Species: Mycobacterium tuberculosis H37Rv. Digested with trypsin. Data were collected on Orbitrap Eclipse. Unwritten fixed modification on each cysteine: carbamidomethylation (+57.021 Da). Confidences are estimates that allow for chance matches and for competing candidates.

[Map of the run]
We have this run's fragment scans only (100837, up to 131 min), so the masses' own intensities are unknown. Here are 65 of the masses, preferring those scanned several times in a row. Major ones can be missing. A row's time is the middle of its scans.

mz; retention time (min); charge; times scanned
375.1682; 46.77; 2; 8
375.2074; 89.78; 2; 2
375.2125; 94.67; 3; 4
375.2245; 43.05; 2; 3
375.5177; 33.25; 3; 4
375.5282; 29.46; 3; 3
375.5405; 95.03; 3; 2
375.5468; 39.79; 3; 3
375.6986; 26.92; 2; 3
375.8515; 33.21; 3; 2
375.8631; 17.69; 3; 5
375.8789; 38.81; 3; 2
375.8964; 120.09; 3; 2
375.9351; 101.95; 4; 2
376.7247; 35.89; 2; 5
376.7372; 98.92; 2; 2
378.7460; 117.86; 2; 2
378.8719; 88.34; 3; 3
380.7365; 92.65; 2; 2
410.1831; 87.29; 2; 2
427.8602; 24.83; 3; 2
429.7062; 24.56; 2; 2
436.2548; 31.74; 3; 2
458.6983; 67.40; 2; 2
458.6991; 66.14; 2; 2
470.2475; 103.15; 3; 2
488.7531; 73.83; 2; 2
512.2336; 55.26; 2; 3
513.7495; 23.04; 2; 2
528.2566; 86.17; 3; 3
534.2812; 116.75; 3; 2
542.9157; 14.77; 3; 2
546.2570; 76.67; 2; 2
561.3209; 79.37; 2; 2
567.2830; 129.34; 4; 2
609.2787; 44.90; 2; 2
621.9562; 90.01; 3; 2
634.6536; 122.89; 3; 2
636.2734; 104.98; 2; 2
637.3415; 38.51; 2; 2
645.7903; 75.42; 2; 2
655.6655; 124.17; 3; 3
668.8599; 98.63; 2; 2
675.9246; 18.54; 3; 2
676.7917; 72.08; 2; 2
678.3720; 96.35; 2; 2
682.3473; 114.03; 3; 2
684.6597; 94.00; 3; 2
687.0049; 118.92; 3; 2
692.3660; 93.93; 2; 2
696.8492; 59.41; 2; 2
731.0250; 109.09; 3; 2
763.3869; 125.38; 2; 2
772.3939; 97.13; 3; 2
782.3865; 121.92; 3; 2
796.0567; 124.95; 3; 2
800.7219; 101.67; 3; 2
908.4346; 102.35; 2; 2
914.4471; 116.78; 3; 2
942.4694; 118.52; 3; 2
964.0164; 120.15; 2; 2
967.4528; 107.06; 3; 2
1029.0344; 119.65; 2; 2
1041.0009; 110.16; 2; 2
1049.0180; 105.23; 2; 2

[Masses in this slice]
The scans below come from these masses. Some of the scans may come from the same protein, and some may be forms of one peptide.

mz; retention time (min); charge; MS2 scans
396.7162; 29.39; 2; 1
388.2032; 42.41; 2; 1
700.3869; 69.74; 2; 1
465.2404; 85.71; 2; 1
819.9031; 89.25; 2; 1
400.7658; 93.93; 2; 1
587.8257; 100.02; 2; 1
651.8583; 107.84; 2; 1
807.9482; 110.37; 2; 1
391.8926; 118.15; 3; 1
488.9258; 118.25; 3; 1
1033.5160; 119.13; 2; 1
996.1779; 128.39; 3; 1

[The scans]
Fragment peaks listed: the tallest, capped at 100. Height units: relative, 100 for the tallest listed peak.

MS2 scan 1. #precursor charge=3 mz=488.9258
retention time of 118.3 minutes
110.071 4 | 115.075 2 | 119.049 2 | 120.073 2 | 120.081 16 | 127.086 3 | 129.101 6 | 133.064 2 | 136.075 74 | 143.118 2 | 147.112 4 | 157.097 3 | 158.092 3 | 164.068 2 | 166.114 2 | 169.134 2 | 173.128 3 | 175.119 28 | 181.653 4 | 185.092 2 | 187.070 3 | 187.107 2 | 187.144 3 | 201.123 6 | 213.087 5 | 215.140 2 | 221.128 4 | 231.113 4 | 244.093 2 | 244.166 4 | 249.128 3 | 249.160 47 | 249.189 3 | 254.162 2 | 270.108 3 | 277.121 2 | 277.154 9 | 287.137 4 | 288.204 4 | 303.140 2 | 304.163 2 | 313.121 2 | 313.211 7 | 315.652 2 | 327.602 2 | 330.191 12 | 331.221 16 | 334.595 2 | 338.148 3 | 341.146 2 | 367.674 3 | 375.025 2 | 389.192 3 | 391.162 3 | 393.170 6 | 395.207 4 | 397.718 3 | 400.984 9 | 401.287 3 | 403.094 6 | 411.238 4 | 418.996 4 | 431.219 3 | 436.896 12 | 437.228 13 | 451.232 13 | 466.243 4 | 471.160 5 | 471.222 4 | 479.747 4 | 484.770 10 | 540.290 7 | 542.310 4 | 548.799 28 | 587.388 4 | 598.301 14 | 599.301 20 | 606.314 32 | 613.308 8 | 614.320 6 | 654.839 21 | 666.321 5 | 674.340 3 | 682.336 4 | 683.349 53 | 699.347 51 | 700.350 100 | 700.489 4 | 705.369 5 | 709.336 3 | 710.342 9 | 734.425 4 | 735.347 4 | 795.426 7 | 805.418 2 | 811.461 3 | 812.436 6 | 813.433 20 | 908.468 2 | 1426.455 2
Leading candidate: VGPDQFVYLDRR, secure, 99%
Protein: Carboxylic acid reductase (car, Q50631)
Fragment ions: imm(Y) = 136.075; y11++ = 683.349; y9++ = 606.314; y8++ = 548.799; y1 = 175.119; y10++ = 654.839; imm(F) = 120.081; y2 = 331.221; y10+++ isotope = 437.228; y10+++ = 436.896; y7++ = 484.770; y8-NH3++ = 540.290; y2-H2O = 313.211; a2 = 129.101; y5-NH3 = 705.369; y6++ = 411.238; y4-NH3 = 542.310; int. GPD = 270.108; y1-NH3 = 158.092; y11-H2O++ = 674.340; b2 = 157.097; int. DQF = 391.162; int. PDQ = 341.146; y2++ = 166.114
Likely interfering peptide: YLTFFER/2 at m/z 488.25, with b2 = 277.154; y2 = 304.163; y3 = 451.232; y4 = 598.301; y5 = 699.347; y6 = 812.436

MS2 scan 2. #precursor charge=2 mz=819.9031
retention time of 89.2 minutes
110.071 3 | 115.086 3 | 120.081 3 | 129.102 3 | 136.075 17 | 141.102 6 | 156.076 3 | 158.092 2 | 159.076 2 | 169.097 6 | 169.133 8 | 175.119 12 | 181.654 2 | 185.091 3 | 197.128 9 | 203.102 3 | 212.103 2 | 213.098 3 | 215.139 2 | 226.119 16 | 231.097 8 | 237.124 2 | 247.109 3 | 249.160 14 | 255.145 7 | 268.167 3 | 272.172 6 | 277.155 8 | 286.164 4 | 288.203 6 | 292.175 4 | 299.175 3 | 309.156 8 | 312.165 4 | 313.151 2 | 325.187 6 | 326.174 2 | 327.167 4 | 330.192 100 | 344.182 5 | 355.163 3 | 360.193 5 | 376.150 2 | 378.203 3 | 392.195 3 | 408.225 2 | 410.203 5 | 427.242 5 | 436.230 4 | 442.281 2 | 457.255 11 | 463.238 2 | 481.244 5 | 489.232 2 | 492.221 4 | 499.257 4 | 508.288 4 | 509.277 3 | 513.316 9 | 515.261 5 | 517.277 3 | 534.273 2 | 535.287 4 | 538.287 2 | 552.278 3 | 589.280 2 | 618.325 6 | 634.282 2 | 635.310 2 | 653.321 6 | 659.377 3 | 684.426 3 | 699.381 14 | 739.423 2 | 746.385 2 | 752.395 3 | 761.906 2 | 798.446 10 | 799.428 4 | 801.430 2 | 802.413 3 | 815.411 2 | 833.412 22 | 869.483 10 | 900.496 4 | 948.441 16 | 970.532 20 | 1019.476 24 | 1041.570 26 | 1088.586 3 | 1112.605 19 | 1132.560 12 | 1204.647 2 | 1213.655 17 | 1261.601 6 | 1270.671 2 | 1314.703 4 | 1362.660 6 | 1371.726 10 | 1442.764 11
Leading candidate: LYTELADSQSNELR, secure, 99%
Protein: Carboxylic acid reductase (car, Q50631)
Fragment ions: y9 = 1019.476; y7 = 833.412; imm(Y) = 136.075; y8 = 948.441; a2 = 249.160; y10 = 1132.560; y1 = 175.119; b2 = 277.155; y12 = 1362.660; y11 = 1261.601; y5 = 618.325; y2 = 288.203; int. TEL = 344.182; b3-H2O = 360.193; b3 = 378.203; b4-H2O = 489.232; y6 = 746.385; y1-NH3 = 158.092; int. TEL-H2O = 326.174

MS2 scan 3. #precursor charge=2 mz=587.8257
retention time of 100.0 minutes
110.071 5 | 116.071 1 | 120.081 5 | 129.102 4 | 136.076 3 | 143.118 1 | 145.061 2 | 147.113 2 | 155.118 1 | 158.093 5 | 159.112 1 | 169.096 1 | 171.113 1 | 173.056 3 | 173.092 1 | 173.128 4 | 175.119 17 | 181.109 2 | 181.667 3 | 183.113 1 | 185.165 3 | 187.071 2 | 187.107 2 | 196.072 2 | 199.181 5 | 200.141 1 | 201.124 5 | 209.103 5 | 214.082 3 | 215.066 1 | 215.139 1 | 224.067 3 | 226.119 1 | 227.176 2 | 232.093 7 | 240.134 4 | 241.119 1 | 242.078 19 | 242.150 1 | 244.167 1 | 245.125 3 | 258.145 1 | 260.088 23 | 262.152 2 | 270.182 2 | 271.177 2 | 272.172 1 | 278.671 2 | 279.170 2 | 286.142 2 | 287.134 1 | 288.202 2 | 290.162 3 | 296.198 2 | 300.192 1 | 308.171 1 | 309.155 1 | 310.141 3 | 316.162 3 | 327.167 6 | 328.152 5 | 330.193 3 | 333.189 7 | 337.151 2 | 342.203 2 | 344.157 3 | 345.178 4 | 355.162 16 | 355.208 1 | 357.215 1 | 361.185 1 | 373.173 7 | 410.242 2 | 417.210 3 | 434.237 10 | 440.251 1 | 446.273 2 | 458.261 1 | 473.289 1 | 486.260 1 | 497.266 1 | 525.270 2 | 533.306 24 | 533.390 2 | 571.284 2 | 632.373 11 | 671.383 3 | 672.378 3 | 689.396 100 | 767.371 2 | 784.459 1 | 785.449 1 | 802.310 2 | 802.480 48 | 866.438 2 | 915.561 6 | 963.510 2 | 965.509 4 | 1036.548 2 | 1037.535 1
Leading candidate: DGSLLGVVTASR, secure, 99%
Protein: Conserved protein (Rv2683, I6X540)
Fragment ions: y7 = 689.396; y8 = 802.480; y5 = 533.306; b3 = 260.088; b3-H2O = 242.078; y1 = 175.119; b4-H2O = 355.162; y6 = 632.373; y4 = 434.237; a3 = 232.093; y3 = 333.189; b4 = 373.173; y9 = 915.561; y1-NH3 = 158.093; int. LL-CO = 199.181; int. SL = 201.124; a4 = 345.178; int. GSL-H2O = 240.134; int. SL-CO = 173.128; b2 = 173.056; y7-H2O = 671.383; y3-NH3 = 316.162; y4-NH3 = 417.210; y2-NH3 = 245.125; int. LGV = 270.182; a2 = 145.061; y2 = 262.152; int. LL = 227.176; b6-H2O = 525.270; int. TA = 173.092; int. SL-H2O = 183.113; int. VVT = 300.192; y8-NH3 = 785.449; int. GVVT = 357.215; int. GSL = 258.145; a5 = 458.261; int. LG = 171.113; int. LG-CO = 143.118; b5 = 486.260

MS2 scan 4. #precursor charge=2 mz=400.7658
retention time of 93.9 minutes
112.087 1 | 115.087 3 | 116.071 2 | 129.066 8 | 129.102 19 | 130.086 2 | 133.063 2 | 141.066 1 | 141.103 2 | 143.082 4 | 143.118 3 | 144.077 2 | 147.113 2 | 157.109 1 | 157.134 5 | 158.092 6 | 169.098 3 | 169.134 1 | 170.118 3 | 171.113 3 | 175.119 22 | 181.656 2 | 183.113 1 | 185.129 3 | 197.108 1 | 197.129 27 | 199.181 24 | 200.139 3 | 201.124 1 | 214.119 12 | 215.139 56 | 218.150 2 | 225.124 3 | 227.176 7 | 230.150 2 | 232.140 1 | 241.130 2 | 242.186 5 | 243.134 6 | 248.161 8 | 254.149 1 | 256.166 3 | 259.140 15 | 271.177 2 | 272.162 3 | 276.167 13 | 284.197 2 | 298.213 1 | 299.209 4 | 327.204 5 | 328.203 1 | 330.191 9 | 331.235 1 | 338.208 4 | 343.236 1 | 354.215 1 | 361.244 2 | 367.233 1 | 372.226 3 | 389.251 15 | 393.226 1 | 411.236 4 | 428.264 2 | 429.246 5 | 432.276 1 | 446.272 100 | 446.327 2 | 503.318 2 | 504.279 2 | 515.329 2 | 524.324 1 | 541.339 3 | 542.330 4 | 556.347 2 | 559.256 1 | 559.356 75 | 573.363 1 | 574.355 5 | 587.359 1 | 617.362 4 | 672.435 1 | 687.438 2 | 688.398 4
Leading candidate: LLAAALKT, probable, 90%
Protein: Conserved protein (Rv2683, I6X540)
Fragment ions: a2 = 199.181; y2 = 248.161; b2 = 227.176; y6 = 574.355; y5 = 503.318; y3 = 361.244; y2-H2O = 230.150; y6-H2O = 556.347; y7 = 687.438; b3 = 298.213; y3-H2O = 343.236; y4 = 432.276

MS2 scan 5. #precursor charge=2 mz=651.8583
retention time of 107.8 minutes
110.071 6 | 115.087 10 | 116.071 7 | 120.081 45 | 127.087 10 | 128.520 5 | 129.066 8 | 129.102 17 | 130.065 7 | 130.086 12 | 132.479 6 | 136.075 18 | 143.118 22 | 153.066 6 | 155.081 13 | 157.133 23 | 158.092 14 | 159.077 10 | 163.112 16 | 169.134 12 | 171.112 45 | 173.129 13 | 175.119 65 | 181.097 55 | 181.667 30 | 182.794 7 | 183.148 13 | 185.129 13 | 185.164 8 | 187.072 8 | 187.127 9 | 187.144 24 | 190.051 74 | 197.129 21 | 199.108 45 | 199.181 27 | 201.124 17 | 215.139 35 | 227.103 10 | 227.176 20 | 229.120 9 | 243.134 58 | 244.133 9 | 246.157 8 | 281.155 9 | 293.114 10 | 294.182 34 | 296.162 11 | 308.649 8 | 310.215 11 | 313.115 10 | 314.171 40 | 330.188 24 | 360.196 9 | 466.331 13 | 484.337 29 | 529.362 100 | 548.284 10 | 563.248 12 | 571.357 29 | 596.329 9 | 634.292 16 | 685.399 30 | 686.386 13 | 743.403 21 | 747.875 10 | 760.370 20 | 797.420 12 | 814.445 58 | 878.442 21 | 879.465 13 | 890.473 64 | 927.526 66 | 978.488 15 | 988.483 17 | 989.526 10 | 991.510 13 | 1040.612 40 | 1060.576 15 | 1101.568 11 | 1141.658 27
Leading candidate: LEAVFGDSPLVR, secure, 99%
Protein: Carboxylic acid reductase (car, Q50631)
Fragment ions: y1 = 175.119; y8 = 890.473; b2 = 243.134; imm(F) = 120.081; b3 = 314.171; a2 = 215.139; y5 = 571.357; y7 = 743.403; y10 = 1060.576; y1-NH3 = 158.092; y6 = 686.386; int. PLV = 310.215; b3-H2O = 296.162

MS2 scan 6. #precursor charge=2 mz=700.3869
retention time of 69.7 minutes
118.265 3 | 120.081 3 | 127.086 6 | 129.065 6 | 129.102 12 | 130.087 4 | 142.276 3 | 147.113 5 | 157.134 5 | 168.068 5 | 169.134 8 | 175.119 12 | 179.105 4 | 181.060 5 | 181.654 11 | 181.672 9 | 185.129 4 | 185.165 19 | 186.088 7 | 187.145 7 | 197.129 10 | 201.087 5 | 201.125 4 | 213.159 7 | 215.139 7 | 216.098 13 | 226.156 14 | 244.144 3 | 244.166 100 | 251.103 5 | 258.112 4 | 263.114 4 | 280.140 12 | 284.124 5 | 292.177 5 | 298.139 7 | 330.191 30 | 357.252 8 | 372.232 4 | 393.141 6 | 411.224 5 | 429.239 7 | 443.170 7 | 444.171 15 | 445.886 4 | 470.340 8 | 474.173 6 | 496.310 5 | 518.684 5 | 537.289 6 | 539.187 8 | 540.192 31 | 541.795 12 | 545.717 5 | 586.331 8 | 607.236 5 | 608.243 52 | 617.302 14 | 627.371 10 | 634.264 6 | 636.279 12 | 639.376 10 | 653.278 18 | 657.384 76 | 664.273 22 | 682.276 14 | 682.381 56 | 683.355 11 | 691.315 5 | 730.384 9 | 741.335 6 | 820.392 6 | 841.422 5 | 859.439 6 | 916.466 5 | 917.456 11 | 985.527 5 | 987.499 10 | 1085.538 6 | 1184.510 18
Leading candidate: unidentified

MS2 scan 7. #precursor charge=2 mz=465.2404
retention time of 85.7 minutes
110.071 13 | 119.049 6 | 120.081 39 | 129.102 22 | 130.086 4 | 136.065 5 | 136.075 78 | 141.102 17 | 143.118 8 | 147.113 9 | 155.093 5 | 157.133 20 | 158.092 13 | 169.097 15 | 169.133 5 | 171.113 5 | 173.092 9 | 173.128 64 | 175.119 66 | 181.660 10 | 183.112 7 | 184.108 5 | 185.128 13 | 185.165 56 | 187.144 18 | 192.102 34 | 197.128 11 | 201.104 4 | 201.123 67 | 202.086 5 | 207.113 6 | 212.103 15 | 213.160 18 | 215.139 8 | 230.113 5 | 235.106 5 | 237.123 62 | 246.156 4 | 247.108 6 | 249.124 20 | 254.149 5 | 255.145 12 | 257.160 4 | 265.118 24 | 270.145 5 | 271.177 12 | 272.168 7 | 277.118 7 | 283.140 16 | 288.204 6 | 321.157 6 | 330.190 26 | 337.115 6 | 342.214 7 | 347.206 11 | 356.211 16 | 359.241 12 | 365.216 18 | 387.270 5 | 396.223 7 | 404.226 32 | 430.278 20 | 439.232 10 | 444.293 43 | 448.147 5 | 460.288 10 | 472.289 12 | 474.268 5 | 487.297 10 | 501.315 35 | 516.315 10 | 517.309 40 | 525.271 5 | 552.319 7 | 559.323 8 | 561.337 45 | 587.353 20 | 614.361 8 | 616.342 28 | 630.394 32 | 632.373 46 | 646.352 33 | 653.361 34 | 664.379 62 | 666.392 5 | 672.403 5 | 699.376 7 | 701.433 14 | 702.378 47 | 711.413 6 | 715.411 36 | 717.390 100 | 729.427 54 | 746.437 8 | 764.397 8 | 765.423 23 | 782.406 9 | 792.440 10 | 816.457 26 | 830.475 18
Leading candidate: FETITYR, probable, 95%
Protein: Carboxylic acid reductase (car, Q50631)
Fragment ions: imm(Y) = 136.075; y1 = 175.119; imm(F) = 120.081; y5 = 653.361; a2 = 249.124; y1-NH3 = 158.092; y3 = 439.232; y6 = 782.406; y6-H2O = 764.397; b2 = 277.118; y4 = 552.319; y2-NH3 = 321.157
Likely interfering peptide: DLDAEVLR/2 at m/z 465.75, with y2 = 288.204; y3 = 387.270; y4 = 516.315; y5 = 587.353; y6 = 702.378

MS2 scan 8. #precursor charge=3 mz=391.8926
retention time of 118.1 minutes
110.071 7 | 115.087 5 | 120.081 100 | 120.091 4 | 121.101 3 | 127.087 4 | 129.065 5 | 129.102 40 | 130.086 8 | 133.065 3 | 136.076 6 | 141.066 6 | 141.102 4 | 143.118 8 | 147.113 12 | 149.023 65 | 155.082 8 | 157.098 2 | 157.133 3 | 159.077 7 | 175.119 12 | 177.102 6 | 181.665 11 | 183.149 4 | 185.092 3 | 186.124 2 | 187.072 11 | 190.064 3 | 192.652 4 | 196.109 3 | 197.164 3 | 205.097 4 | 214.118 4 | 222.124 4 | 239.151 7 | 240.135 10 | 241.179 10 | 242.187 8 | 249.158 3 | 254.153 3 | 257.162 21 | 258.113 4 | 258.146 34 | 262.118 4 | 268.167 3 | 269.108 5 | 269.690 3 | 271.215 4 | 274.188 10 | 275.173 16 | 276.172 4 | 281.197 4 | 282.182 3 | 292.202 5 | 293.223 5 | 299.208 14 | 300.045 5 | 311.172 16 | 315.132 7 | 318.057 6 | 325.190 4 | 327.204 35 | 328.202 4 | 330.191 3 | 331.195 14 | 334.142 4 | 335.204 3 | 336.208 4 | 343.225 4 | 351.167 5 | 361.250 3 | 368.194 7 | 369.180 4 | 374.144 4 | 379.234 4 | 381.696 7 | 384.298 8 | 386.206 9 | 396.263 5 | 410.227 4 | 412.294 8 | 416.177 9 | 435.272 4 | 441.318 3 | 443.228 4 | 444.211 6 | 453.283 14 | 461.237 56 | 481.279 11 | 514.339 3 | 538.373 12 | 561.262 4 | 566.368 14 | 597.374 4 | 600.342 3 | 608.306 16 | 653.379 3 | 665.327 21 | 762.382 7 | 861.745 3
Leading candidate: LKGLPGFGEQK, secure, 99%
Protein: Conserved protein (Rv1156, O06554)
Fragment ions: imm(F) = 120.081; y4 = 461.237; y1-H2O = 129.102; y2-NH3 = 258.146; y2-H2O = 257.162; y6 = 665.327; y2 = 275.173; y5 = 608.306; b6 = 566.368; b3 = 299.208; y1 = 147.113; a6 = 538.373; y3-H2O = 386.206; b4 = 412.294; a4 = 384.298; y1-NH3 = 130.086; b2 = 242.187; int. GEQ = 315.132; y7++ = 381.696; y7 = 762.382; y4-NH3 = 444.211; int. KGLP = 396.263; b3-H2O++ = 141.102; y4-H2O = 443.228; a3 = 271.215; int. FGE = 334.142; b3-H2O = 281.197; int. GFG = 262.118; int. GLPG = 325.190; int. GLP = 268.167; b3-NH3 = 282.182

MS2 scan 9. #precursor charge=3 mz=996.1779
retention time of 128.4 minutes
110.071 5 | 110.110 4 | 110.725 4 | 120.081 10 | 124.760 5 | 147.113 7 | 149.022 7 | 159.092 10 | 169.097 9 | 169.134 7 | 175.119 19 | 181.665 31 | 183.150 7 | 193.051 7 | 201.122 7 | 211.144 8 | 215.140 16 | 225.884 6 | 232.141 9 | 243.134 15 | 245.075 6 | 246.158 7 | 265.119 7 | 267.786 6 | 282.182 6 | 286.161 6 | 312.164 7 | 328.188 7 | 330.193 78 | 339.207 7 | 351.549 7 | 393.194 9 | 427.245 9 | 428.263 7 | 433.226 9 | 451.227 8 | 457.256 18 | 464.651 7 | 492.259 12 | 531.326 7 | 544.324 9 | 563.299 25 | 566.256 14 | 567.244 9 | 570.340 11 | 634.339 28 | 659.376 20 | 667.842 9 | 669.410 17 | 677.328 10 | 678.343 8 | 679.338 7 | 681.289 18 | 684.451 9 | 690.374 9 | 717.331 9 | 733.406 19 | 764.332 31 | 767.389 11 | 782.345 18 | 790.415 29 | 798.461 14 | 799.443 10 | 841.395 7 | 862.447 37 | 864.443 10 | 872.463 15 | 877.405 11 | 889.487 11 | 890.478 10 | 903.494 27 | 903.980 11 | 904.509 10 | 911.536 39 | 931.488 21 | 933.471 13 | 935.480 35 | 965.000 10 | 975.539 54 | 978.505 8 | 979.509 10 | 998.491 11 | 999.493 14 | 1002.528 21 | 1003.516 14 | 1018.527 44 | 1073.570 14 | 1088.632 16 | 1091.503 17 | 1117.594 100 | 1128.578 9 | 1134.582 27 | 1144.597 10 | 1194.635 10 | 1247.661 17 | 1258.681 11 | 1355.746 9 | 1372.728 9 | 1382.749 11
Leading candidate: DVLPDHLVEVPPANADDTIIEVAAVM(ox)AR, secure, 99%
Protein: Conserved protein (Rv2683, I6X540)
Fragment ions: b10 = 1117.594; y9 = 975.539; b9 = 1018.527; y9-CH4SO = 911.536; y8 = 862.447; y18++ = 935.480; b7 = 790.415; y6 = 634.339; y5 = 563.299; y7 = 733.406; y1 = 175.119; y7-CH4SO = 669.410; y10 = 1088.632; int. PPANAD = 566.256; y4 = 492.259; y6-CH4SO = 570.340; b13 = 1382.749; b8 = 889.487; b6 = 677.328; y3 = 393.194; y2 = 246.158; y4-CH4SO = 428.263; b3 = 328.188; imm(H) = 110.071

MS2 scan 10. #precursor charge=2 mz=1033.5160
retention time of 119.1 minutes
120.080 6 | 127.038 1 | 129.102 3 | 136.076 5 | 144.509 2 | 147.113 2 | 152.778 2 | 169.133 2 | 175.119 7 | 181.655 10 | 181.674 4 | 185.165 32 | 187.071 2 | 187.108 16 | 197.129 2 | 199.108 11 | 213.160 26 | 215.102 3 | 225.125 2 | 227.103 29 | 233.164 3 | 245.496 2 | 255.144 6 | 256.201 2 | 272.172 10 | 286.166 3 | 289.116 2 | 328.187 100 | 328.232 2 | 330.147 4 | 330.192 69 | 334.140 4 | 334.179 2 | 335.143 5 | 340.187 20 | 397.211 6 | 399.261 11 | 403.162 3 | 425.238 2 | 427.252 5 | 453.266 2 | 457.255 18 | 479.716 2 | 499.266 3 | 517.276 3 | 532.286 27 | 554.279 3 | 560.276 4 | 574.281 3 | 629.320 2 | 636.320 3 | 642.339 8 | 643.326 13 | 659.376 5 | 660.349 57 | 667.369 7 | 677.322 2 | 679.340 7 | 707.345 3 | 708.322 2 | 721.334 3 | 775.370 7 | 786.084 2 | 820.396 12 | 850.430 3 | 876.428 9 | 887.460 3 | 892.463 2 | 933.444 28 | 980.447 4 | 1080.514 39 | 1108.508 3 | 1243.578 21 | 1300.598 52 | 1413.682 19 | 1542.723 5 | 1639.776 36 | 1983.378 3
Leading candidate: LVDVPELGYFGTDQPYPR, secure, 99%
Protein: Carboxylic acid reductase (car, Q50631)
Fragment ions: b3 = 328.187; y5 = 660.349; y11 = 1300.598; y9 = 1080.514; y14 = 1639.776; a2 = 185.165; int. PE = 227.103; y8 = 933.444; y4 = 532.286; b2 = 213.160; y10 = 1243.578; int. PEL = 340.187; y12 = 1413.682; int. VD-CO = 187.108; y5-NH3 = 643.326; y14++ = 820.396; int. PE-CO = 199.108; a4 = 399.261; y2 = 272.172; y7 = 876.428; y6 = 775.370; y1 = 175.119; y2-NH3 = 255.144; int. PELG = 397.211; imm(F) = 120.080; imm(Y) = 136.076; b4 = 427.252; y13 = 1542.723; int. PELGY = 560.276; y12++ = 707.345; int. VD = 215.102; int. VP = 197.129; int. LGY = 334.179; int. VP-CO = 169.133

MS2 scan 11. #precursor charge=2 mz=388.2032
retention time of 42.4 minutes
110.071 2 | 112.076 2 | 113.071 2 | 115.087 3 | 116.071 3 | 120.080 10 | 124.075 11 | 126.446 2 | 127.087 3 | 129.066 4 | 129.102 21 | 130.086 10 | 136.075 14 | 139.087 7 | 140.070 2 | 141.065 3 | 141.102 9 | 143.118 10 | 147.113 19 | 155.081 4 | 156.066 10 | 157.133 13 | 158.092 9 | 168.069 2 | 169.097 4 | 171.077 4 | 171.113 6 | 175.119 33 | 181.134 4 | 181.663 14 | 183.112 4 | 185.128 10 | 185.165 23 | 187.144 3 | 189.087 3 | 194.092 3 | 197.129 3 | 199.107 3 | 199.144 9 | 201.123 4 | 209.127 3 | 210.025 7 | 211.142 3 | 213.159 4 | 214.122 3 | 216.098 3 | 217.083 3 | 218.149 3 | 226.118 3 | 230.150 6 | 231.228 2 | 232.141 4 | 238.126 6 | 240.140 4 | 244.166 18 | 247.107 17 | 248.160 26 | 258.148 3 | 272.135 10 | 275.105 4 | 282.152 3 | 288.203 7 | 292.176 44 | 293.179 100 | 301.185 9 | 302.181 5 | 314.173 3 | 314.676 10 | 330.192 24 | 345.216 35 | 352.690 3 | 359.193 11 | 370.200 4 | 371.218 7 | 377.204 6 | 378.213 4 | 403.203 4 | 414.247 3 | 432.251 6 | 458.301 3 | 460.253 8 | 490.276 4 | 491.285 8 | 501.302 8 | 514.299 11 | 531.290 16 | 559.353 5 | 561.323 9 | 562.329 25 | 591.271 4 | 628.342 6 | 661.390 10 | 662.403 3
Leading candidate: (pyro)-QYGVTPK, probable, 85%
Protein: Conserved protein (Rv1156, O06554)
Fragment ions: y3 = 345.216; y1-H2O = 129.102; y1 = 147.113; y2 = 244.166; a2 = 247.107; imm(Y) = 136.075; y1-NH3 = 130.086; y5 = 501.302; b2 = 275.105

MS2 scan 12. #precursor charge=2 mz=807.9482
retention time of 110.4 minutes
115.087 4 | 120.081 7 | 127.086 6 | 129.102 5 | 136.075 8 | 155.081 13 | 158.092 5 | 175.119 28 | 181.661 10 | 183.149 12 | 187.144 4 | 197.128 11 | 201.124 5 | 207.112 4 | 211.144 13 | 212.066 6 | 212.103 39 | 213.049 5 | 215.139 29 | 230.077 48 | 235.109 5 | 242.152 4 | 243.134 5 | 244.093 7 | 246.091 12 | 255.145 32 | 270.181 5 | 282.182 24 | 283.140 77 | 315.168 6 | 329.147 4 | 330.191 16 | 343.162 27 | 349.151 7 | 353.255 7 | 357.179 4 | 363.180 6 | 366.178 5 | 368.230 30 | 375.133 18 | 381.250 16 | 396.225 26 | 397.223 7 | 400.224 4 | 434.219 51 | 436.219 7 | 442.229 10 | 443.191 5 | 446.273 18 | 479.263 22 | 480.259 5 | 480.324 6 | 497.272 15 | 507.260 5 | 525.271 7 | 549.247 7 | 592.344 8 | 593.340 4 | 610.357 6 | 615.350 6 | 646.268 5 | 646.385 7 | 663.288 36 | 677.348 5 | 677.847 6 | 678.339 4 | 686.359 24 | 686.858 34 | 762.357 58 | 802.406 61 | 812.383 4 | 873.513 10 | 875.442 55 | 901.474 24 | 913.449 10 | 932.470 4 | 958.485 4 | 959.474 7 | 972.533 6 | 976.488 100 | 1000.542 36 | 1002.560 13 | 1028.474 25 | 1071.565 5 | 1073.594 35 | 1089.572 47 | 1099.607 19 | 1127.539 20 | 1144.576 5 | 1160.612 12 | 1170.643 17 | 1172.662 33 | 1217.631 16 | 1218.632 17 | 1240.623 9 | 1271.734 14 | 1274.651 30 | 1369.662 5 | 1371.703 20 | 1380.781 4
Leading candidate: AYPLAVVVPSGDALSR, probable, 90%; or DNIVVAENLSIASLR picked at isotope +1, outside chance, 5%
More than one sequence is compatible with the scan.
Protein: Carboxylic acid reductase (car, Q50631)
Fragment ions, assuming the first: y8 = 802.406; y10 = 1000.542; y1 = 175.119; y9 = 901.474; y11 = 1099.607; y4 = 446.273; y12 = 1170.643; y9-H2O++ = 442.229; imm(Y) = 136.075; b6 = 615.350; b2 = 235.109; y1-NH3 = 158.092; a2 = 207.112; y14 = 1380.781
Likely interfering peptide: ELPGGALTLVNDAGMR/2 at m/z 807.42, with b2 = 243.134; y3 = 363.180; y4 = 434.219; y5 = 549.247; y6 = 663.288; y7 = 762.357; y8 = 875.442; y9 = 976.488; y10 = 1089.572; y11 = 1160.612; y12 = 1217.631; y13 = 1274.651; y14 = 1371.703

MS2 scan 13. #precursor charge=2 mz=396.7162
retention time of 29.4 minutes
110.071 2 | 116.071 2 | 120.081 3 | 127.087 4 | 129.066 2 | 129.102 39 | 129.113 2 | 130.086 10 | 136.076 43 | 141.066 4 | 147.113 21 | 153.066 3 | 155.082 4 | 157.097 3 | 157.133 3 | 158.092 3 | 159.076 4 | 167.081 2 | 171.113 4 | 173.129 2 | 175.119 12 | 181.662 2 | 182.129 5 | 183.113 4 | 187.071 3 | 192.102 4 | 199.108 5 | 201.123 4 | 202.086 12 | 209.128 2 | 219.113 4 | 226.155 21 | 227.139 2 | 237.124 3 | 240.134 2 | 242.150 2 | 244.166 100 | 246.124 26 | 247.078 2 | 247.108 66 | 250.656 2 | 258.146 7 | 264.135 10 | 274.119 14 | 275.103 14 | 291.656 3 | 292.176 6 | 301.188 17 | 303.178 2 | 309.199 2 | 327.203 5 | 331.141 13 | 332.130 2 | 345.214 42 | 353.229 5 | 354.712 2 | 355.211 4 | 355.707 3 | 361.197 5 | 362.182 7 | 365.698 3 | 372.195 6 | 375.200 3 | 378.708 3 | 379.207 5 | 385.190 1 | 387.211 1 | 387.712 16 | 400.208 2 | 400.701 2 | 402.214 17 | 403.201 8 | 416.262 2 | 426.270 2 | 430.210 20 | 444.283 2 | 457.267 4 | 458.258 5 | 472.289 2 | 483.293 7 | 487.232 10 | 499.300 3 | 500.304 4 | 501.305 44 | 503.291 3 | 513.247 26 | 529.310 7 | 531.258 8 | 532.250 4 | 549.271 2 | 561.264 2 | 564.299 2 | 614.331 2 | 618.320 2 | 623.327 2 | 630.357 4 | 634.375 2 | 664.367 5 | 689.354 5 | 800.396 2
Against scan 11, this peptide measures about 17.03 Da heavier. The peaks in common include that scan's y1, y2, y3 and y5.
Leading candidate: QYGVTPK, secure, 99%
Protein: Conserved protein (Rv1156, O06554)
Fragment ions: y2 = 244.166; y5 = 501.305; imm(Y) = 136.076; y3 = 345.214; y1-H2O = 129.102; y2-H2O = 226.155; y1 = 147.113; b4-H2O = 430.210; precursor-H2O++ = 387.712; b2-H2O = 274.119; b2-NH3 = 275.103; b3-H2O = 331.141; y1-NH3 = 130.086; a2 = 264.135; b5-H2O = 531.258; y5-H2O = 483.293; int. GVT = 258.146; y6 = 664.367; y3-H2O = 327.203; int. TP = 199.108; int. VT-H2O = 183.113; int. TP-CO = 171.113; int. VT = 201.123; int. GV = 157.097; int. GVT-H2O = 240.134; y5-H2O++ = 242.150; y4 = 444.283; y2-NH3 = 227.139; b5 = 549.271; int. VT-CO = 173.129; y4-H2O = 426.270

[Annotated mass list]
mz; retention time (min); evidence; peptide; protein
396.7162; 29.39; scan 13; QYGVTPK; Conserved protein (O06554)
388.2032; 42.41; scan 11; (pyro)-QYGVTPK; Conserved protein (O06554)
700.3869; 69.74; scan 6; not assigned; -
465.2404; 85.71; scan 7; FETITYR; car
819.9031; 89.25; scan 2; LYTELADSQSNELR; car
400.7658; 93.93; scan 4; LLAAALKT; Conserved protein (I6X540)
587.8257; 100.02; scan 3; DGSLLGVVTASR; Conserved protein (I6X540)
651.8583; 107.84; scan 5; LEAVFGDSPLVR; car
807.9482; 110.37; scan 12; AYPLAVVVPSGDALSR; car
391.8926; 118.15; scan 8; LKGLPGFGEQK; Conserved protein (O06554)
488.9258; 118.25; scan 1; VGPDQFVYLDRR; car
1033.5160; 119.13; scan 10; LVDVPELGYFGTDQPYPR; car
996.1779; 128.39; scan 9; DVLPDHLVEVPPANADDTIIEVAAVM(ox)AR; Conserved protein (I6X540)

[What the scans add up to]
- Scans 1, 2, 5, 7, 10 and 12: 6 peptides of Carboxylic acid reductase (car, Q50631). These scans cover residues 83-89, 433-450, 490-501, 518-529, 540-555 and 623-636 of its 1168 residues.
- Scans 3, 4 and 9: 3 peptides of Conserved protein (Rv2683, I6X540). These scans cover residues 108-135 and 146-165 of its 165 residues.
- Scans 8, 11 and 13: 2 peptides of Conserved protein (Rv1156, O06554). These scans cover residues 119-129 and 140-146 of its 195 residues.